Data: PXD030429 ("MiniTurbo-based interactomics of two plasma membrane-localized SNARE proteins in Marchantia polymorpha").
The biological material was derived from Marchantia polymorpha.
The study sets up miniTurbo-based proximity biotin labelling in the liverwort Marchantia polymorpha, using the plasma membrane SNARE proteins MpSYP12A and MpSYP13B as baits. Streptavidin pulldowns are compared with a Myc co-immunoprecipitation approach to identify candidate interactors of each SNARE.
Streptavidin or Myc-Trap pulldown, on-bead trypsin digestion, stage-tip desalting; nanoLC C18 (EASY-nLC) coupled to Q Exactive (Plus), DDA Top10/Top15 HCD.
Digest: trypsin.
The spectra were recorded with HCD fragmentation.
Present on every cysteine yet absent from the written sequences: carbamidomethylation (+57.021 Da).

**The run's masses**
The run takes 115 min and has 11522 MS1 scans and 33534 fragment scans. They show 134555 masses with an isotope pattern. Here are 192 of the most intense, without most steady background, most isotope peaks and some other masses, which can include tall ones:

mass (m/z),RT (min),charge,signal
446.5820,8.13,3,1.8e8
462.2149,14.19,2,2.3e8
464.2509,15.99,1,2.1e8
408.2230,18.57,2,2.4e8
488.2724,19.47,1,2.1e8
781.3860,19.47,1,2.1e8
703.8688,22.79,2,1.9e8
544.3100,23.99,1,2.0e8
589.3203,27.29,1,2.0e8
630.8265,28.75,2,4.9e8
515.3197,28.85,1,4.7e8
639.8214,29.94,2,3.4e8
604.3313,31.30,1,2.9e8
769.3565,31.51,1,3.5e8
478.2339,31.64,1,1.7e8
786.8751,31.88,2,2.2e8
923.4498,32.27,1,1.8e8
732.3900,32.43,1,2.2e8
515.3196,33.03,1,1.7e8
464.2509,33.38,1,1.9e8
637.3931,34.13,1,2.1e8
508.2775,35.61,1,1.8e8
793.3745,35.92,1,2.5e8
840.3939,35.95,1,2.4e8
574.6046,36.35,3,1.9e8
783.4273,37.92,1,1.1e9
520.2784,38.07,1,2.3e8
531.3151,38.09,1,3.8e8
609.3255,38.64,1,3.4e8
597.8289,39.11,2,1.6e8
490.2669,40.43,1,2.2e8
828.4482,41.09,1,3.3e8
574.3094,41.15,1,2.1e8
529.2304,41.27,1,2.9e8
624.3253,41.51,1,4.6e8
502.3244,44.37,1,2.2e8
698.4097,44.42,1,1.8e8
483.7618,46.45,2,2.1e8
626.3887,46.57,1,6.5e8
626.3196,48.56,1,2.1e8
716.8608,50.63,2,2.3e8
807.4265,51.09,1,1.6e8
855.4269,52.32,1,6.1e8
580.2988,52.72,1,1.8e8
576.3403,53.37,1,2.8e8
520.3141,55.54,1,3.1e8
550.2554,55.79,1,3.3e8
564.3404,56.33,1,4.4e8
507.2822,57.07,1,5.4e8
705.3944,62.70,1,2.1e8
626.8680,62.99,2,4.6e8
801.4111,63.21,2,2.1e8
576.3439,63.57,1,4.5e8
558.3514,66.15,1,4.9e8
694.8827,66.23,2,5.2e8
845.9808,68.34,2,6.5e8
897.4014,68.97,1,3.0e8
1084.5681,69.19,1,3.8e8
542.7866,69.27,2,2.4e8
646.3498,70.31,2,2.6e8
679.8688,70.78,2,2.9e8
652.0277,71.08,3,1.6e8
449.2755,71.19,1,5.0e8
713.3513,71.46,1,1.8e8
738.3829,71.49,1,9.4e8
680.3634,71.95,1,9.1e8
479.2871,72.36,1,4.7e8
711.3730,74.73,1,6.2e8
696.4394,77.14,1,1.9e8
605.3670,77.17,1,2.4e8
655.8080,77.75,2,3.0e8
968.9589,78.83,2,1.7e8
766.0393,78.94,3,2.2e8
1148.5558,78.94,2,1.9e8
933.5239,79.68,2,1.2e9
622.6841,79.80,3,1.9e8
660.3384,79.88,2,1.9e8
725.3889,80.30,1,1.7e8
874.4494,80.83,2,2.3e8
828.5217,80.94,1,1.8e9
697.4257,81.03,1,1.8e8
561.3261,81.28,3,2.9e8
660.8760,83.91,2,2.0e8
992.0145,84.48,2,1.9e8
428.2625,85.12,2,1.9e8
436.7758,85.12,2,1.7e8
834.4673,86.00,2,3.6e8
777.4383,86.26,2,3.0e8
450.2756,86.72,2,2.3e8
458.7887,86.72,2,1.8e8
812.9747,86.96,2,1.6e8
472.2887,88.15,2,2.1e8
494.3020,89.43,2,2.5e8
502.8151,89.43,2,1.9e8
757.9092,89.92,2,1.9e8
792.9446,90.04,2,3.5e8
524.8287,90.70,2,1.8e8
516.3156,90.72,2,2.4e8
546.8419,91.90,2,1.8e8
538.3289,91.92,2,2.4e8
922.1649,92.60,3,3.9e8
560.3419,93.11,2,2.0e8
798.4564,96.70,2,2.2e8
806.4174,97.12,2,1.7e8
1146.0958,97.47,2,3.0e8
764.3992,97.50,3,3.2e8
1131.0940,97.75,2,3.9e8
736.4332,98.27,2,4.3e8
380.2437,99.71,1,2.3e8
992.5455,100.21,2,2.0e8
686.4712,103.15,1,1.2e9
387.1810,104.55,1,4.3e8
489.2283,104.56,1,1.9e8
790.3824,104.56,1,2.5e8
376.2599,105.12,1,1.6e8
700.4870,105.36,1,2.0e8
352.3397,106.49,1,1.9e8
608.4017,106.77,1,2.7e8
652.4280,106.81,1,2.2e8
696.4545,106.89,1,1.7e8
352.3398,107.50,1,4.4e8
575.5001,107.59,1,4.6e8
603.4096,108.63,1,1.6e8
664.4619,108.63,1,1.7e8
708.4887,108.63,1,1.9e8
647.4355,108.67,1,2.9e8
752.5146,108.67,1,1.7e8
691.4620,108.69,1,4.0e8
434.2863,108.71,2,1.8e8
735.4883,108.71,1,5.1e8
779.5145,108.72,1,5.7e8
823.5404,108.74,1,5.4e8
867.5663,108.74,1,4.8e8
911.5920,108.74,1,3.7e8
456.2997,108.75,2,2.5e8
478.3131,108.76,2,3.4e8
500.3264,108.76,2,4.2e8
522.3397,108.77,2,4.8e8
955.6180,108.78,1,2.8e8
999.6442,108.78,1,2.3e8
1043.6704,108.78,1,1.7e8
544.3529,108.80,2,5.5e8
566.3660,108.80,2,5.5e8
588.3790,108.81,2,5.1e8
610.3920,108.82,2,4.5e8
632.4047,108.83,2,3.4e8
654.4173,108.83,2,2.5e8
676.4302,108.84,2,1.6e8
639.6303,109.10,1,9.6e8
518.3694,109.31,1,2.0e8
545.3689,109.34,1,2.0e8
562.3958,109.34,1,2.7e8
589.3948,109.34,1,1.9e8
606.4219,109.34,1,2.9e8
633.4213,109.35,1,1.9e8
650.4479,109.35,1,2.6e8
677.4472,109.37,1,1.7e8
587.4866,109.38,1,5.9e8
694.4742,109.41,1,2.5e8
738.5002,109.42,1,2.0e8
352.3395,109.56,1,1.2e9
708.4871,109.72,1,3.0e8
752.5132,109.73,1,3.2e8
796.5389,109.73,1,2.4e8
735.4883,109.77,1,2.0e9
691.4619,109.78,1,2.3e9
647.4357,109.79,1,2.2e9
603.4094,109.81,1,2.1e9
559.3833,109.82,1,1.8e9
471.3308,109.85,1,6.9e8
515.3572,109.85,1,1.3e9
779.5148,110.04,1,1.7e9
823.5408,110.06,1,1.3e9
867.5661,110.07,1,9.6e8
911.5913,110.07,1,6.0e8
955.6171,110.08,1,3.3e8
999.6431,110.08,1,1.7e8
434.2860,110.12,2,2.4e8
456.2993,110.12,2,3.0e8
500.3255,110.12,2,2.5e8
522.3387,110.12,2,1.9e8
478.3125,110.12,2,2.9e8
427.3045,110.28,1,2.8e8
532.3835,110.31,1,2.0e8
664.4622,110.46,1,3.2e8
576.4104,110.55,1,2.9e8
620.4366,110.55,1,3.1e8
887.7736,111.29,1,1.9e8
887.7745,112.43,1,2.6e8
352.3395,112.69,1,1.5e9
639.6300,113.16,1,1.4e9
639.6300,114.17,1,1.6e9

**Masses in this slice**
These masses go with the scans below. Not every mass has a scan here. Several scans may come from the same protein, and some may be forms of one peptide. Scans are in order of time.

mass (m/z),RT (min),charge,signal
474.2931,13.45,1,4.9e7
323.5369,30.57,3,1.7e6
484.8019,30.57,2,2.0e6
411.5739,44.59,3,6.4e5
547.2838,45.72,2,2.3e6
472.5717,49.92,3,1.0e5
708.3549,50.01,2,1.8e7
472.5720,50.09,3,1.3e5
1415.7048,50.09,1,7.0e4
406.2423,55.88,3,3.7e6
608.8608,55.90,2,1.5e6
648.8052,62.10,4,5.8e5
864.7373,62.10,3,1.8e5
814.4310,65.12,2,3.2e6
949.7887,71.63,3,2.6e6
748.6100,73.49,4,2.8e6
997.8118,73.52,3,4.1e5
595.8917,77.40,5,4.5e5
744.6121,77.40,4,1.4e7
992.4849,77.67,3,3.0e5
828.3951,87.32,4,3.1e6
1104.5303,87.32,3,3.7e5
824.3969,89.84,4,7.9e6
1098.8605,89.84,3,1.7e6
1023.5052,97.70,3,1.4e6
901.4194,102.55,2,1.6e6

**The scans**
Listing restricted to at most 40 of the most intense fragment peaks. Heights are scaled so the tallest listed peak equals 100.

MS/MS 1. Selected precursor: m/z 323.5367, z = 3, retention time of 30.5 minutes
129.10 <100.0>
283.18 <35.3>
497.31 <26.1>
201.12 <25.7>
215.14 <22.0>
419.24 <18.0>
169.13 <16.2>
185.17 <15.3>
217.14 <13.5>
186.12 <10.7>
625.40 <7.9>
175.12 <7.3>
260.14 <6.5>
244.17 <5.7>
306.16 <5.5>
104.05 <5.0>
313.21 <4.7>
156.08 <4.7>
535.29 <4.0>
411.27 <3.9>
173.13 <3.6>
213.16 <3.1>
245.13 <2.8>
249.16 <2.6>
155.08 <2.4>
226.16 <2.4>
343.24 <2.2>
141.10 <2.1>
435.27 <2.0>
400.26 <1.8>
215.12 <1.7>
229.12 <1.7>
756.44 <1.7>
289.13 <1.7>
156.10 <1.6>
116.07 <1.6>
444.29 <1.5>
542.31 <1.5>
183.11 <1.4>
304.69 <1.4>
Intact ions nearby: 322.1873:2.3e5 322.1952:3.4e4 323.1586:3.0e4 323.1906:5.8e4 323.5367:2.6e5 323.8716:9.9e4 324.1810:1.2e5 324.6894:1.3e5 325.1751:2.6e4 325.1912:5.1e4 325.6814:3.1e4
Marked peaks:
- y2, 215.14
- y3, 343.24
- y4, 400.26
- y5, 497.31
- y5++, 249.16
- y6, 625.40
- y6++, 313.21
- y7, 756.44
- y8++, 435.27
- b2, 213.16
- y6-NH3++, 304.69
- a2, 185.17
- internal-KPG, 283.18
- internal-KPGK, 411.27
- immonium M, 104.05
First choice: VLMKPGKPV
Conf.: 99%
Alternatives: n/a
From: Molybdopterin biosynthesis protein CNX1 (AXG93_4295s1190, A0A176WB58)

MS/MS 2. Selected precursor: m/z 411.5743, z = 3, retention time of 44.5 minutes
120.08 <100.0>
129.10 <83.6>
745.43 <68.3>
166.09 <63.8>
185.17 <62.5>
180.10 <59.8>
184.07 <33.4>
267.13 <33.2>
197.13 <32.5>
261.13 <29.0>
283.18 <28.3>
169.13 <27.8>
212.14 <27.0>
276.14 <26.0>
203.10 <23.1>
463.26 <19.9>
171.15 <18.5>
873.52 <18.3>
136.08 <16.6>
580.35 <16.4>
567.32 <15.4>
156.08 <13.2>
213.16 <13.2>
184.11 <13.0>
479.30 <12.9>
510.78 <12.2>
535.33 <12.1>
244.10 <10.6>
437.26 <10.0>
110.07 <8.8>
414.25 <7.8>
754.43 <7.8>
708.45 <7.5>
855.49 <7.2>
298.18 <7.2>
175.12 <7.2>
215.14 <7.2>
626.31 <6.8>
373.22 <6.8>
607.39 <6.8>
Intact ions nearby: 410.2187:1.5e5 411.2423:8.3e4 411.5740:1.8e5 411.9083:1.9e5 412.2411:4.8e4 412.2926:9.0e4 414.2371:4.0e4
Marked peaks:
- y1, 166.09
- y2, 267.13
- y4, 463.26
- y7, 745.43
- y7++, 373.22
- y8, 873.52
- y8++, 437.26
- y9++, 510.78
- y10++, 567.32
- b2, 213.16
- a2, 185.17
- internal-PV-CO, 169.13
- internal-PV, 197.13
- internal-LM(+15.99), 261.13
- internal-M(+15.99)K, 276.14
- internal-KPG, 283.18
- internal-PVT, 298.18
- internal-PGKPV, 479.30
- internal-PGKPVT, 580.35
- immonium F, 120.08
First choice: VLM(+15.99)KPGKPVTF
Conf.: 99%
Alternatives: n/a
From: Molybdopterin biosynthesis protein CNX1 (AXG93_4295s1190, A0A176WB58)

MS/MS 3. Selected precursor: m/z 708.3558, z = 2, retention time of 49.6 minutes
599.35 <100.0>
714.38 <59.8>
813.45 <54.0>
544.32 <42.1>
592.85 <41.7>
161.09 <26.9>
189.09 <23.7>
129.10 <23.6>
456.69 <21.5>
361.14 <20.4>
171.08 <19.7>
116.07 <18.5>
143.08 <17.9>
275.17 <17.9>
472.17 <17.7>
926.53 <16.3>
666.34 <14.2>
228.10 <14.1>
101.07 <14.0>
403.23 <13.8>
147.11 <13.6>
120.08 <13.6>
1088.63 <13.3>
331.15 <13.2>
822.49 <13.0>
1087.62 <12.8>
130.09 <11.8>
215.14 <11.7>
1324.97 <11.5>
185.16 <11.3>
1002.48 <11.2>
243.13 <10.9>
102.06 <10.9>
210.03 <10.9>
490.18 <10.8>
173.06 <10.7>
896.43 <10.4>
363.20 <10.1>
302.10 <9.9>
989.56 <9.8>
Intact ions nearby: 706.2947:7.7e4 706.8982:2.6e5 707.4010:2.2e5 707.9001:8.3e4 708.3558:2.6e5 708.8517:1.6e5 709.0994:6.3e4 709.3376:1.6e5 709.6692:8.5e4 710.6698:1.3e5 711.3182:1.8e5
Marked peaks:
- y1, 147.11
- y3, 275.17
- y4, 403.23
- y6, 599.35
- y7, 714.38
- y8, 813.45
- y9, 926.53
- b2, 189.09
- b4, 361.14
- b5, 490.18
- y1-H2O, 129.10
- y1-NH3, 130.09
- b2-H2O, 171.08
- b3-H2O, 228.10
- b5-H2O, 472.17
- a2, 161.09
- internal-GD, 173.06
- internal-EL-CO, 215.14
- internal-EL, 243.13
- internal-GDE, 302.10
- immonium Q, 101.07
- immonium E, 102.06
First choice: STGDELVDPVQGAK
Conf.: 99%
Alternatives: n/a
From: Molybdopterin biosynthesis protein CNX1 (AXG93_4295s1190, A0A176WB58)

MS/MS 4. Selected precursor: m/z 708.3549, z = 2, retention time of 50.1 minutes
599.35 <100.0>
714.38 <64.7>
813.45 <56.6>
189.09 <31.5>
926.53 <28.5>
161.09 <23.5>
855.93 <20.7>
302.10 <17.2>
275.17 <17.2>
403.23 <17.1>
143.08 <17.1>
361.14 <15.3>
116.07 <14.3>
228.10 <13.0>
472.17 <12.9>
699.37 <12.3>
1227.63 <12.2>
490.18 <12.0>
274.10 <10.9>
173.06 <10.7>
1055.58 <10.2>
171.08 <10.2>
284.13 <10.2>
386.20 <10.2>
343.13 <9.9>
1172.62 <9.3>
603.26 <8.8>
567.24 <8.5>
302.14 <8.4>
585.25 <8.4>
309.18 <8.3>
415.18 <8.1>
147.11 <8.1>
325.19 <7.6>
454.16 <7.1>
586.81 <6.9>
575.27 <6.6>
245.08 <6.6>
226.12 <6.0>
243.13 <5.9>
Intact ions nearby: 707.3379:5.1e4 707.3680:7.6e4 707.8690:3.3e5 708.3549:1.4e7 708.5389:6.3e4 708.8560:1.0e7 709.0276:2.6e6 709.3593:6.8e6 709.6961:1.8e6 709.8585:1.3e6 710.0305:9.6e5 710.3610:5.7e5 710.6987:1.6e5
The same precursor as scan 3. The peaks in common include scan 3's b5, y1, y3, y4, y6, y7, y8 and y9.
Marked peaks:
- y1, 147.11
- y3, 275.17
- y4, 403.23
- y6, 599.35
- y7, 714.38
- y8, 813.45
- y9, 926.53
- y10, 1055.58
- y12, 1227.63
- b2, 189.09
- b4, 361.14
- b5, 490.18
- b6, 603.26
- y4-NH3, 386.20
- b2-H2O, 171.08
- b3-H2O, 228.10
- b4-H2O, 343.13
- b5-H2O, 472.17
- b6-H2O, 585.25
- a2, 161.09
- a6, 575.27
- internal-GD, 173.06
- internal-EL, 243.13
- internal-DE, 245.08
- internal-TGD, 274.10
- internal-GDE, 302.10
- internal-PVQ, 325.19
- internal-GDEL, 415.18
First choice: STGDELVDPVQGAK
Conf.: 99%
Alternatives: n/a
From: Molybdopterin biosynthesis protein CNX1 (AXG93_4295s1190, A0A176WB58)

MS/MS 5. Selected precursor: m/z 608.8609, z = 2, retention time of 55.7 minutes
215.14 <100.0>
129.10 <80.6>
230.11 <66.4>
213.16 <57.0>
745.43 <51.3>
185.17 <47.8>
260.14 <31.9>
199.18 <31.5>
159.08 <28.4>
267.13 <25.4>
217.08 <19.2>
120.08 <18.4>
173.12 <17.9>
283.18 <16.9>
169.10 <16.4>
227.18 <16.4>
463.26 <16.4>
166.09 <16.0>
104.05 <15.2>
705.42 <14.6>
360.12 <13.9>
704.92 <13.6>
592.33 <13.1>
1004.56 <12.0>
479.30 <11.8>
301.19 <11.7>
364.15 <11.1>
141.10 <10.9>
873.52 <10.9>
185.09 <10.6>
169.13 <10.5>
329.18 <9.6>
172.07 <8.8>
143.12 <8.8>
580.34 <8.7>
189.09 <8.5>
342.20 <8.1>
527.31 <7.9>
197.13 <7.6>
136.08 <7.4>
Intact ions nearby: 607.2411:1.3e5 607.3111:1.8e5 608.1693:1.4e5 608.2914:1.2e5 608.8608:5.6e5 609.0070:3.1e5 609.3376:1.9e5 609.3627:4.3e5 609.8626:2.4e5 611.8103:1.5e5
Against scan 2, the neutral mass is about 15.99 Da lighter. Shared peaks include that scan's b2, y1, y2, y4, y7 and y8.
Marked peaks:
- y1, 166.09
- y2, 267.13
- y4, 463.26
- y7, 745.43
- y8, 873.52
- y9, 1004.56
- b2, 213.16
- a2, 185.17
- internal-KPG, 283.18
- internal-PGKPV, 479.30
- internal-PGKPVT, 580.34
- immonium M, 104.05
- immonium F, 120.08
First choice: VLMKPGKPVTF
Conf.: 99%
Alternatives: n/a
From: Molybdopterin biosynthesis protein CNX1 (AXG93_4295s1190, A0A176WB58)

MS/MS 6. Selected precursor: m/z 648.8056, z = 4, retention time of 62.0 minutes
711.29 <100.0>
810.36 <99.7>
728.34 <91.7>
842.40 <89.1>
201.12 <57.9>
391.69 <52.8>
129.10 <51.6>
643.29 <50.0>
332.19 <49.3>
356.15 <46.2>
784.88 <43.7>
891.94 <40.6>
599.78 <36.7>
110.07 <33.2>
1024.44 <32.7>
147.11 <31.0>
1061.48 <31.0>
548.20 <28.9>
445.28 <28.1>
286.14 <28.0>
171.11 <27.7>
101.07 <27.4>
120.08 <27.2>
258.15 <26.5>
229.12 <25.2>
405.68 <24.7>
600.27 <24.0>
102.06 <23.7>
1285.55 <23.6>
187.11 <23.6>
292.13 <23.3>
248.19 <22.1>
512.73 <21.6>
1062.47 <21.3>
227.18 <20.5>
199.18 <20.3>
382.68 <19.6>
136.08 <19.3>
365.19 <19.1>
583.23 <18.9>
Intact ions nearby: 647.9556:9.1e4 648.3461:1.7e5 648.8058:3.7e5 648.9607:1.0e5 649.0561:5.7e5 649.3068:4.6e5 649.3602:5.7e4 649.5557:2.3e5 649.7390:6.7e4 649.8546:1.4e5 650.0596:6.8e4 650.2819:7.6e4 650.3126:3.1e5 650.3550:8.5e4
Marked peaks:
- y1, 147.11
- y3, 332.19
- y4, 445.28
- y9, 1061.48
- y10++, 599.78
- y11, 1285.55
- y11++, 643.29
- y13++, 728.34
- y14++, 784.88
- y15++, 842.40
- y16++, 891.94
- b3, 365.19
- b6, 711.29
- b6++, 356.15
- b7, 810.36
- b7++, 405.68
- b9, 1024.44
- b9++, 512.73
- y1-H2O, 129.10
- y2-NH3, 258.15
- internal-LG, 171.11
- internal-IS, 201.12
- internal-EV, 229.12
- internal-DLG, 286.14
- immonium Q, 101.07
- immonium E, 102.06
- immonium H, 110.07
First choice: VQHGCEVVDLGISHDEENELGQK
Conf.: 99%
Alternatives: n/a
From: Molybdopterin biosynthesis protein CNX1 (AXG93_4295s1190, A0A176WB58)

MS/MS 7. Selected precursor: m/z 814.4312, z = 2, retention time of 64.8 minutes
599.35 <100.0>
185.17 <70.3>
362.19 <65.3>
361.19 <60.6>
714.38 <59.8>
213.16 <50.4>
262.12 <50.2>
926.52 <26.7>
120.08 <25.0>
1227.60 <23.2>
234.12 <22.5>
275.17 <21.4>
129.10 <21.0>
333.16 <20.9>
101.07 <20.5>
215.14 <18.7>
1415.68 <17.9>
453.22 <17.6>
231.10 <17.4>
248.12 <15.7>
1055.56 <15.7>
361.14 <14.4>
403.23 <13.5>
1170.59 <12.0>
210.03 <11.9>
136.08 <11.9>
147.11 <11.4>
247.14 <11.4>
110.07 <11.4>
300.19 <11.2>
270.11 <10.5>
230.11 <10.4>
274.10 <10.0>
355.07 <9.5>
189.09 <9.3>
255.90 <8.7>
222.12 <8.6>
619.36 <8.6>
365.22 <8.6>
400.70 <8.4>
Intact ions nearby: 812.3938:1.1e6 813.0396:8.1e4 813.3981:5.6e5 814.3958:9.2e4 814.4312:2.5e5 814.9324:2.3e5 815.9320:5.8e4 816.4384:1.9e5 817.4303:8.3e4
Against scan 3, this peptide measures about 212.15 Da heavier. Shared peaks include that scan's y1, y3, y4, y6, y7 and y9.
Marked peaks:
- y1, 147.11
- y3, 275.17
- y4, 403.23
- y6, 599.35
- y7, 714.38
- y9, 926.52
- y10, 1055.56
- y11, 1170.59
- y12, 1227.60
- y14, 1415.68
- b2, 213.16
- b3, 300.19
- y1-H2O, 129.10
- a2, 185.17
- internal-ST, 189.09
- internal-TGD, 274.10
- immonium Q, 101.07
First choice: VLSTGDELVDPVQGAK
Conf.: 99%
Alternatives: n/a
From: Molybdopterin biosynthesis protein CNX1 (AXG93_4295s1190, A0A176WB58)

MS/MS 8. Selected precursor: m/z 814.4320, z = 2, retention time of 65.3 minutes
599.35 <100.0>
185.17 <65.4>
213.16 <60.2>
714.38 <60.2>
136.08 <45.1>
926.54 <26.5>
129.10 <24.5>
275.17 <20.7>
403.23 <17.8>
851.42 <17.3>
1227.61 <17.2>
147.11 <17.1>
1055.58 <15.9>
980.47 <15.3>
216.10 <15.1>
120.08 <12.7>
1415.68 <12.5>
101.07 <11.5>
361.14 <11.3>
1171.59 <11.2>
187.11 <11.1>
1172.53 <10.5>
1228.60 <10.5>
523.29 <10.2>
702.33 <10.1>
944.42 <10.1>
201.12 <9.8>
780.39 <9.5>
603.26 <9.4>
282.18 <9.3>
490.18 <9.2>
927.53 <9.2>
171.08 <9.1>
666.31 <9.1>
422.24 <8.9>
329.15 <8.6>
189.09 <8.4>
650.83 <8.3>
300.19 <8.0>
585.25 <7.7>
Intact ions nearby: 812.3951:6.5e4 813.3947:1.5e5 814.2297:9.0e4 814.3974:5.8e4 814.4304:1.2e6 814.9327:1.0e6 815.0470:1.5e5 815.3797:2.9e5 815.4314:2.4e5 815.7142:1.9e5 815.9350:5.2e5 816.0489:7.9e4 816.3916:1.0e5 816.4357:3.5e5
Same precursor as scan 7. Recurring here: that scan's y1, y3, y4, y6, y7, y9, y10 and y12.
Marked peaks:
- y1, 147.11
- y3, 275.17
- y4, 403.23
- y6, 599.35
- y7, 714.38
- y9, 926.54
- y10, 1055.58
- y12, 1227.61
- b2, 213.16
- b3, 300.19
- b7, 702.33
- y1-H2O, 129.10
- y2-NH3, 201.12
- b3-H2O, 282.18
- a2, 185.17
- internal-ST-H2O, 171.08
- internal-ST, 189.09
- internal-STGD, 361.14
- immonium Q, 101.07
First choice: VLSTGDELVDPVQGAK
Conf.: 99%
Alternatives: n/a
From: Molybdopterin biosynthesis protein CNX1 (AXG93_4295s1190, A0A176WB58)

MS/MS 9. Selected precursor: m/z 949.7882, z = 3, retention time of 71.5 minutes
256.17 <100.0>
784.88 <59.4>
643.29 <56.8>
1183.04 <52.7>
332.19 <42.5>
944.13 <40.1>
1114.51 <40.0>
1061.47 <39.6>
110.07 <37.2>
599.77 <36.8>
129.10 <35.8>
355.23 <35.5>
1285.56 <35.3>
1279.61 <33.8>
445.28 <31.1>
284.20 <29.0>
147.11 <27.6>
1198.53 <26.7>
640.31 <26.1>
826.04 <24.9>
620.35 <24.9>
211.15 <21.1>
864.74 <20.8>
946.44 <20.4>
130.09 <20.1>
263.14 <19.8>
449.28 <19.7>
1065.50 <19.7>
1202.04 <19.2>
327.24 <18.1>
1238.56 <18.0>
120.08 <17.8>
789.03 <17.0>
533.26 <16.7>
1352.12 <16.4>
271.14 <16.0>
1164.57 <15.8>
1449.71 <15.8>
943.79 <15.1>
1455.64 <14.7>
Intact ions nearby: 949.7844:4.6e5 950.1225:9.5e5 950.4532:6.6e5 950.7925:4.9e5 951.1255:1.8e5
Relative to scan 6, the neutral mass is about 255.15 Da heavier. Shared peaks include that scan's y1, y3, y4, y9, y10++, y11, y11++ and y14++. Shifted by that mass, divided by the ion's charge: scan 6's b3 to 620.35 (b6 here), b7 to 1065.50 (b10 here), b7++ to 533.26 (b10++ here), b9 to 1279.61 (b12 here), b9++ to 640.31 (b12++ here).
Marked peaks:
- y1, 147.11
- y3, 332.19
- y4, 445.28
- y8, 946.44
- y9, 1061.47
- y10, 1198.53
- y10++, 599.77
- y11, 1285.56
- y11++, 643.29
- y14++, 784.88
- y20++, 1114.51
- y21++, 1183.04
- y23+++, 864.74
- b3, 256.17
- b4, 355.23
- b6, 620.35
- b10, 1065.50
- b10++, 533.26
- b11, 1164.57
- b12, 1279.61
- b12++, 640.31
- b14, 1449.71
- b22++, 1202.04
- y1-H2O, 129.10
- y1-NH3, 130.09
- y22-NH3++, 1238.56
- a4, 327.24
- precursor-H2O+++, 943.79
- internal-ALV, 284.20
- immonium H, 110.07
- precursor-H2O+++ isotope, 944.13
First choice: AALVQHGCEVVDLGISHDEENELGQK
Conf.: 99%
Alternatives: n/a
From: Molybdopterin biosynthesis protein CNX1 (AXG93_4295s1190, A0A176WB58)

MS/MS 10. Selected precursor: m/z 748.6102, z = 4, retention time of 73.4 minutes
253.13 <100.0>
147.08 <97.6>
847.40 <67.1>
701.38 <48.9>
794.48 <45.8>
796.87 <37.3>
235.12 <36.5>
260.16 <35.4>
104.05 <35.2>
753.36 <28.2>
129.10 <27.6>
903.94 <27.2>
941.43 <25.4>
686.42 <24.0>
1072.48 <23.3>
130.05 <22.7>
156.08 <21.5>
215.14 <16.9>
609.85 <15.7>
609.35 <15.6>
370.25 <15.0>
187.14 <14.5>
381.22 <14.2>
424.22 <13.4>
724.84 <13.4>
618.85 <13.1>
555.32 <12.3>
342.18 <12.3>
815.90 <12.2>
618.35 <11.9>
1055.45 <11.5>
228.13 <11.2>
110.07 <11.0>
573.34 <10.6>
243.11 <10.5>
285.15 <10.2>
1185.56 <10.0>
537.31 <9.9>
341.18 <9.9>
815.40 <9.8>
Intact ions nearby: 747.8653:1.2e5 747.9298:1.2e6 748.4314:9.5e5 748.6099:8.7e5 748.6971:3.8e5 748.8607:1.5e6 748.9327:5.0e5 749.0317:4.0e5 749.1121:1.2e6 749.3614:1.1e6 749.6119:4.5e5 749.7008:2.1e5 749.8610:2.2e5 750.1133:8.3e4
Marked peaks:
- y1, 156.08
- y2, 253.13
- y3, 381.22
- y13++, 724.84
- y14++, 753.36
- y15++, 796.87
- y16++, 847.40
- y17++, 903.94
- b2, 228.13
- b3, 285.15
- b10, 941.43
- b11, 1072.48
- b12, 1185.56
- y2-H2O, 235.12
- y16-CH4SO++, 815.40
- b11-NH3, 1055.45
- internal-IT-CO, 187.14
- internal-IT, 215.14
- internal-NGA, 243.11
- internal-NGAV, 342.18
- immonium M, 104.05
- immonium H, 110.07
- y16-CH4SO++ isotope, 815.90
First choice: INGAVNADADMLITSGGVSM(+15.99)GDKDYVKPH
Conf.: 90%
Alternatives: n/a
From: Molybdopterin biosynthesis protein CNX1 (AXG93_4295s1190, A0A176WB58)

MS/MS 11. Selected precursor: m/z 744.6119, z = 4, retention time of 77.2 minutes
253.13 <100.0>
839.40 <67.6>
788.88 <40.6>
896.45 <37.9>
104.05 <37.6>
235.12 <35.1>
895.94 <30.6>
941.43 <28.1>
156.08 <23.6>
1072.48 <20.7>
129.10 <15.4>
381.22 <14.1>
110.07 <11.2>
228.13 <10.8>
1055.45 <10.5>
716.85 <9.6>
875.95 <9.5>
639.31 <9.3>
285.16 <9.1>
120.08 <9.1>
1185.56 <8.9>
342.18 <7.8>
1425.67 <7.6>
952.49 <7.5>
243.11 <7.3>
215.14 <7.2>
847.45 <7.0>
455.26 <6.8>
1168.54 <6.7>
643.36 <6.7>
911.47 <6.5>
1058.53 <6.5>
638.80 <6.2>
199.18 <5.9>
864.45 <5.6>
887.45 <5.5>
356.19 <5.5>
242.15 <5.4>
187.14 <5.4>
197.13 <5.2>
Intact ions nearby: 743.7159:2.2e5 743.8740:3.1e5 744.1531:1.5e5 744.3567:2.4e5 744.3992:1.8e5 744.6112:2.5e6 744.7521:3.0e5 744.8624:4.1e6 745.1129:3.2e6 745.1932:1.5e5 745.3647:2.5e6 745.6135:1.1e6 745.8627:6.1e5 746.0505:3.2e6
Relative to scan 10, this peptide measures about 15.99 Da lighter. Recurring here: that scan's b2, b3, b10, b11, b12, y1, y2 and y3. Shifted by that mass, divided by the ion's charge: that scan's y13++ to 716.85, y15++ to 788.88, y16++ to 839.40, y17++ to 895.94.
Marked peaks:
- y1, 156.08
- y2, 253.13
- y3, 381.22
- y5, 643.36
- y9, 1058.53
- y11++, 638.80
- y13++, 716.85
- y15++, 788.88
- y16++, 839.40
- y17++, 895.94
- y18++, 952.49
- b2, 228.13
- b3, 285.16
- b4, 356.19
- b5, 455.26
- b10, 941.43
- b11, 1072.48
- b12, 1185.56
- y2-H2O, 235.12
- b11-NH3, 1055.45
- internal-IT-CO, 187.14
- internal-IT-H2O, 197.13
- internal-IT, 215.14
- internal-NGA, 243.11
- internal-NGAV, 342.18
- immonium M, 104.05
- immonium H, 110.07
- y11++ isotope, 639.31
- y17++ isotope, 896.45
First choice: INGAVNADADMLITSGGVSMGDKDYVKPH
Conf.: 99%
Alternatives: n/a
From: Molybdopterin biosynthesis protein CNX1 (AXG93_4295s1190, A0A176WB58)

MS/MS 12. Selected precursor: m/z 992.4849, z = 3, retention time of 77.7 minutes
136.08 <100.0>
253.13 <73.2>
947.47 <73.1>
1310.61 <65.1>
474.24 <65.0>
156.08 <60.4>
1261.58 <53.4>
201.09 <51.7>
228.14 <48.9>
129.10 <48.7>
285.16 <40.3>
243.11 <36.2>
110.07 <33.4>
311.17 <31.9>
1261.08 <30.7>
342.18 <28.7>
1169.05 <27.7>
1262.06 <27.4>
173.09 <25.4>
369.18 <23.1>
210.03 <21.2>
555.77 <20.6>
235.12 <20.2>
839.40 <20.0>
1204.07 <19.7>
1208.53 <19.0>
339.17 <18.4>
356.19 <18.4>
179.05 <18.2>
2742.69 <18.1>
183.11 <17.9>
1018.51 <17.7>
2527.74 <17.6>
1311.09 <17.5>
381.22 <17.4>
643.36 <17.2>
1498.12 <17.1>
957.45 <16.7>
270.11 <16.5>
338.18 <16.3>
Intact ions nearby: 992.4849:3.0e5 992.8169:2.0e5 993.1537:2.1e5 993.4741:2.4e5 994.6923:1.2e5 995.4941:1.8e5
Same neutral mass as scan 11, in a different charge state and at about the same time. The peaks in common include scan 11's b2, b3, b4, y1, y2, y3, y5 and y16++.
Marked peaks:
- y1, 156.08
- y2, 253.13
- y3, 381.22
- y5, 643.36
- y16++, 839.40
- y23++, 1204.07
- y24++, 1261.08
- y25++, 1310.61
- b2, 228.14
- b3, 285.16
- b4, 356.19
- y2-H2O, 235.12
- b4-H2O, 338.18
- b4-NH3, 339.17
- internal-NGA, 243.11
- internal-NGAV, 342.18
- immonium H, 110.07
- immonium Y, 136.08
- y24++ isotope, 1261.58
First choice: INGAVNADADMLITSGGVSMGDKDYVKPH
Conf.: 90%
Alternatives: n/a
From: Molybdopterin biosynthesis protein CNX1 (AXG93_4295s1190, A0A176WB58)

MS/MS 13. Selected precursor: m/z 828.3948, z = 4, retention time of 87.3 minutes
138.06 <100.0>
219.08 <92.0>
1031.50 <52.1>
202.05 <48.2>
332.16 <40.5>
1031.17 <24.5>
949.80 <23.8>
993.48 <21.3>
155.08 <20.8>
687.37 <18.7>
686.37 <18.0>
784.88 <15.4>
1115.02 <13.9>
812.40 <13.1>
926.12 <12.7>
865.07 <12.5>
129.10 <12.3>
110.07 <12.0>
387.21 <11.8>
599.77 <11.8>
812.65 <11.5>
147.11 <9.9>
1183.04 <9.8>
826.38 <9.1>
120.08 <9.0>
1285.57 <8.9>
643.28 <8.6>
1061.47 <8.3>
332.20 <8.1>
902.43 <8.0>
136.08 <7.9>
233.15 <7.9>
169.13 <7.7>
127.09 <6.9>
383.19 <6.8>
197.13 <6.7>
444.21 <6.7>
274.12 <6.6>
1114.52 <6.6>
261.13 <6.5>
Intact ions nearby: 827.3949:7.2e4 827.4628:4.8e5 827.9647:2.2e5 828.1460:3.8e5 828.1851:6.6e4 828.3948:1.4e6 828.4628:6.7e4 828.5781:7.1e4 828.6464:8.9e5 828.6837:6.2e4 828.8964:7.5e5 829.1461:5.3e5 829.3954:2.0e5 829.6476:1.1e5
Marked peaks:
- y1, 147.11
- y3, 332.20
- y9, 1061.47
- y10++, 599.77
- y11, 1285.57
- y11++, 643.28
- y14++, 784.88
- y20++, 1114.52
- y21++, 1183.04
- y24+++, 902.43
- y25+++, 926.12
- y26+++, 949.80
- y28+++, 1031.17
- b2, 219.08
- b3, 332.16
- b27+++, 993.48
- y1-H2O, 129.10
- b2-CH4SO, 155.08
- internal-M(+15.99)L, 261.13
- internal-MAA, 274.12
- internal-LMAA, 387.21
- immonium H, 110.07
- y28+++ isotope, 1031.50
- y20++ isotope, 1115.02
First choice: AM(+15.99)LMAALVQHGCEVVDLGISHDEENELGQK with an M+1 precursor
Conf.: 90%
Alternatives: n/a
From: Molybdopterin biosynthesis protein CNX1 (AXG93_4295s1190, A0A176WB58)

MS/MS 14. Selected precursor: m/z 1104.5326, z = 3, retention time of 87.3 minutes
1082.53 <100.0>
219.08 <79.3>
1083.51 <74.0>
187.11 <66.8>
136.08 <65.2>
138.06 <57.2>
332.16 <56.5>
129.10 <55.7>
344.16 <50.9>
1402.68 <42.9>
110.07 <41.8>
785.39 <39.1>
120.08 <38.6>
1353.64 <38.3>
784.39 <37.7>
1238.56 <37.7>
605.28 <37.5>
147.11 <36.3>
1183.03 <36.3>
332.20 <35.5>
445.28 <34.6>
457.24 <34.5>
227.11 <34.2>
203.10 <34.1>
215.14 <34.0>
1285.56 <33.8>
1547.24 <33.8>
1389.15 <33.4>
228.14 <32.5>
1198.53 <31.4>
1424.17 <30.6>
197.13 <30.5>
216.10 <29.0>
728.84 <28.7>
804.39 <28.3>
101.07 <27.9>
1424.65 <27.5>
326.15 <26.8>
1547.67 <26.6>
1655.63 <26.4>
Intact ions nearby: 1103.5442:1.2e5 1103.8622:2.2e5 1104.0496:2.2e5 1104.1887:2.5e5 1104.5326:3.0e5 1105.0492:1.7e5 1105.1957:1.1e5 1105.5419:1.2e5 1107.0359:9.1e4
Marked peaks:
- y1, 147.11
- y3, 332.20
- y4, 445.28
- y10, 1198.53
- y11, 1285.56
- y21++, 1183.03
- y26++, 1424.17
- b2, 219.08
- b3, 332.16
- b6, 605.28
- y1-H2O, 129.10
- b23-NH3++, 1238.56
- b26-NH3++, 1424.65
- precursor-CH4SO+++, 1082.53
- immonium Q, 101.07
- immonium H, 110.07
First choice: AM(+15.99)LMAALVQHGCEVVDLGISHDEENELGQK with an M+2 precursor
Conf.: 75%
Alternatives: AM(+15.99)LMAALVQ(+0.98)HGCEVVDLGISHDEENELGQK with an M+1 precursor (prob. 15%)
The extra dalton could be deamidation or an isotope peak.
From: Molybdopterin biosynthesis protein CNX1 (AXG93_4295s1190, A0A176WB58)

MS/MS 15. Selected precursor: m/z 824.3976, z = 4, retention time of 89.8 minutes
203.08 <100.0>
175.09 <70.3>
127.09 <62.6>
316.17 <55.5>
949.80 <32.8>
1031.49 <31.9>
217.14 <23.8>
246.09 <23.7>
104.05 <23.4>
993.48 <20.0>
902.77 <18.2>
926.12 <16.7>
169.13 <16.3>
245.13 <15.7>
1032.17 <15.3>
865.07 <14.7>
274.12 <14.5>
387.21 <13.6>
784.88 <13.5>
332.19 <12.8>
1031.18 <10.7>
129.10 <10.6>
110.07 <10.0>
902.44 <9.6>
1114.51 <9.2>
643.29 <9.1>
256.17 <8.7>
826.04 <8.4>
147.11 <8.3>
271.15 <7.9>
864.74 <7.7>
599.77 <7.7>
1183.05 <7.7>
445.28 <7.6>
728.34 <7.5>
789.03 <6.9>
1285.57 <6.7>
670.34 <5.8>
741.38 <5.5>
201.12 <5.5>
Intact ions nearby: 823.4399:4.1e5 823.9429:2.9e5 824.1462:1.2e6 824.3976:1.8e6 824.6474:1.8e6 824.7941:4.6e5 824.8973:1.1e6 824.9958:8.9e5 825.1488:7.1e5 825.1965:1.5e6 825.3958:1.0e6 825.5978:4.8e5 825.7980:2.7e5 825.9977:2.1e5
Marked peaks:
- y1, 147.11
- y3, 332.19
- y4, 445.28
- y10++, 599.77
- y11, 1285.57
- y11++, 643.29
- y13++, 728.34
- y14++, 784.88
- y20++, 1114.51
- y21++, 1183.05
- y21+++, 789.03
- y23+++, 864.74
- y24+++, 902.44
- y25+++, 926.12
- y26+++, 949.80
- y27+++, 993.48
- y28+++, 1031.18
- b2, 203.08
- b3, 316.17
- y1-H2O, 129.10
- a2, 175.09
- internal-IS, 201.12
- internal-ML-CO, 217.14
- internal-ML, 245.13
- internal-AAL, 256.17
- internal-MAA, 274.12
- internal-LMAA, 387.21
- immonium M, 104.05
- immonium H, 110.07
- y23+++ isotope, 865.07
- y24+++ isotope, 902.77
First choice: AMLMAALVQHGCEVVDLGISHDEENELGQK with an M+1 precursor
Conf.: 99%
Alternatives: n/a
From: Molybdopterin biosynthesis protein CNX1 (AXG93_4295s1190, A0A176WB58)

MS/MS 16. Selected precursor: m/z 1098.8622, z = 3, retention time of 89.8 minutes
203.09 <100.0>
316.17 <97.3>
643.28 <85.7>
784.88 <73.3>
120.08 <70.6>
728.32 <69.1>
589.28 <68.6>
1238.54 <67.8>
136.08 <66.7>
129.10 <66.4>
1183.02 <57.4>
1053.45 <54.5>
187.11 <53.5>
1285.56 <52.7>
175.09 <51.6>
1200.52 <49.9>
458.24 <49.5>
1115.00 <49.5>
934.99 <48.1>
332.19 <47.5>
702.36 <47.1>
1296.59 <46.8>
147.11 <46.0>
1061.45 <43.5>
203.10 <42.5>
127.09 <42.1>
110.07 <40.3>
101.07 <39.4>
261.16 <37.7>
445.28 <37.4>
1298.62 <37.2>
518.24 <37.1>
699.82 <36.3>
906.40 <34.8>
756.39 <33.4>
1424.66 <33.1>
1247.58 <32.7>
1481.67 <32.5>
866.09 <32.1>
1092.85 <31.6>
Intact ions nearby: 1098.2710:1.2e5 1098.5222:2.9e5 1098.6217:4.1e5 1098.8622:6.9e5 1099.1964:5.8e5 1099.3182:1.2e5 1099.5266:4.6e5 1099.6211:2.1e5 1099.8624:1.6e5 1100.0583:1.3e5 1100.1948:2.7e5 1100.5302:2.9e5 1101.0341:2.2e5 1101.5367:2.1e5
Marked peaks:
- y1, 147.11
- y3, 332.19
- y4, 445.28
- y9, 1061.45
- y11, 1285.56
- y11++, 643.28
- y12++, 699.82
- y14++, 784.88
- y21++, 1183.02
- y23++, 1296.59
- b2, 203.09
- b3, 316.17
- b5, 518.24
- b6, 589.28
- b7, 702.36
- b27++, 1481.67
- y1-H2O, 129.10
- y22-NH3++, 1238.54
- a2, 175.09
- precursor-NH3+++, 1092.85
- immonium Q, 101.07
- immonium H, 110.07
First choice: AMLMAALVQHGCEVVDLGISHDEENELGQK with an M+1 precursor
Conf.: 90%
Alternatives: n/a
From: Molybdopterin biosynthesis protein CNX1 (AXG93_4295s1190, A0A176WB58)

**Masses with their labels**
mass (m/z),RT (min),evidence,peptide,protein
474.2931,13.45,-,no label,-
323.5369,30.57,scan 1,VLMKPGKPV,Molybdopterin biosynthesis protein CNX1 (A0A176WB58)
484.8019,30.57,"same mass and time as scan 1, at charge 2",VLMKPGKPV,Molybdopterin biosynthesis protein CNX1 (A0A176WB58)
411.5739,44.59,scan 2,VLM(+15.99)KPGKPVTF,Molybdopterin biosynthesis protein CNX1 (A0A176WB58)
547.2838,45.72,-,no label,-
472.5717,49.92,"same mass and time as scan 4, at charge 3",STGDELVDPVQGAK,Molybdopterin biosynthesis protein CNX1 (A0A176WB58)
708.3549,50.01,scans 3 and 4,STGDELVDPVQGAK,Molybdopterin biosynthesis protein CNX1 (A0A176WB58)
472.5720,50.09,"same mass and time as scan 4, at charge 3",STGDELVDPVQGAK,Molybdopterin biosynthesis protein CNX1 (A0A176WB58)
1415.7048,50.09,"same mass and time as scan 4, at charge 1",STGDELVDPVQGAK,Molybdopterin biosynthesis protein CNX1 (A0A176WB58)
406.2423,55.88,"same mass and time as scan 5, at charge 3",VLMKPGKPVTF,Molybdopterin biosynthesis protein CNX1 (A0A176WB58)
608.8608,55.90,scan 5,VLMKPGKPVTF,Molybdopterin biosynthesis protein CNX1 (A0A176WB58)
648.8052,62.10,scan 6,VQHGCEVVDLGISHDEENELGQK,Molybdopterin biosynthesis protein CNX1 (A0A176WB58)
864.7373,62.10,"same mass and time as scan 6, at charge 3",VQHGCEVVDLGISHDEENELGQK,Molybdopterin biosynthesis protein CNX1 (A0A176WB58)
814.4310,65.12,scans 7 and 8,VLSTGDELVDPVQGAK,Molybdopterin biosynthesis protein CNX1 (A0A176WB58)
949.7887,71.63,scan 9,AALVQHGCEVVDLGISHDEENELGQK,Molybdopterin biosynthesis protein CNX1 (A0A176WB58)
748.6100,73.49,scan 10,INGAVNADADMLITSGGVSM(+15.99)GDKDYVKPH,Molybdopterin biosynthesis protein CNX1 (A0A176WB58)
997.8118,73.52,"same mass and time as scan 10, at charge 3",INGAVNADADMLITSGGVSM(+15.99)GDKDYVKPH,Molybdopterin biosynthesis protein CNX1 (A0A176WB58)
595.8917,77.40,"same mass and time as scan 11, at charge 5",INGAVNADADMLITSGGVSMGDKDYVKPH,Molybdopterin biosynthesis protein CNX1 (A0A176WB58)
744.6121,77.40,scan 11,INGAVNADADMLITSGGVSMGDKDYVKPH,Molybdopterin biosynthesis protein CNX1 (A0A176WB58)
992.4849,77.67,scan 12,INGAVNADADMLITSGGVSMGDKDYVKPH,Molybdopterin biosynthesis protein CNX1 (A0A176WB58)
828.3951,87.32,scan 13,AM(+15.99)LMAALVQHGCEVVDLGISHDEENELGQK with an M+1 precursor,Molybdopterin biosynthesis protein CNX1 (A0A176WB58)
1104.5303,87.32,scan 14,AM(+15.99)LMAALVQHGCEVVDLGISHDEENELGQK with an M+2 precursor (uncertain),Molybdopterin biosynthesis protein CNX1 (A0A176WB58)
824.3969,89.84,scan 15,AMLMAALVQHGCEVVDLGISHDEENELGQK with an M+1 precursor,Molybdopterin biosynthesis protein CNX1 (A0A176WB58)
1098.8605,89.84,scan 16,AMLMAALVQHGCEVVDLGISHDEENELGQK with an M+1 precursor,Molybdopterin biosynthesis protein CNX1 (A0A176WB58)
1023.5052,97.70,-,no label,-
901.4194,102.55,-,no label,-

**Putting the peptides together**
- Scans 1, 2, 3, 4, 5, 6, 7, 8, 9, 10, 11, 12, 13, 14, 15 and 16: 8 peptides of Molybdopterin biosynthesis protein CNX1 (AXG93_4295s1190, A0A176WB58). These scans cover residues 168-183, 195-253 and 265-275 of its 672 residues.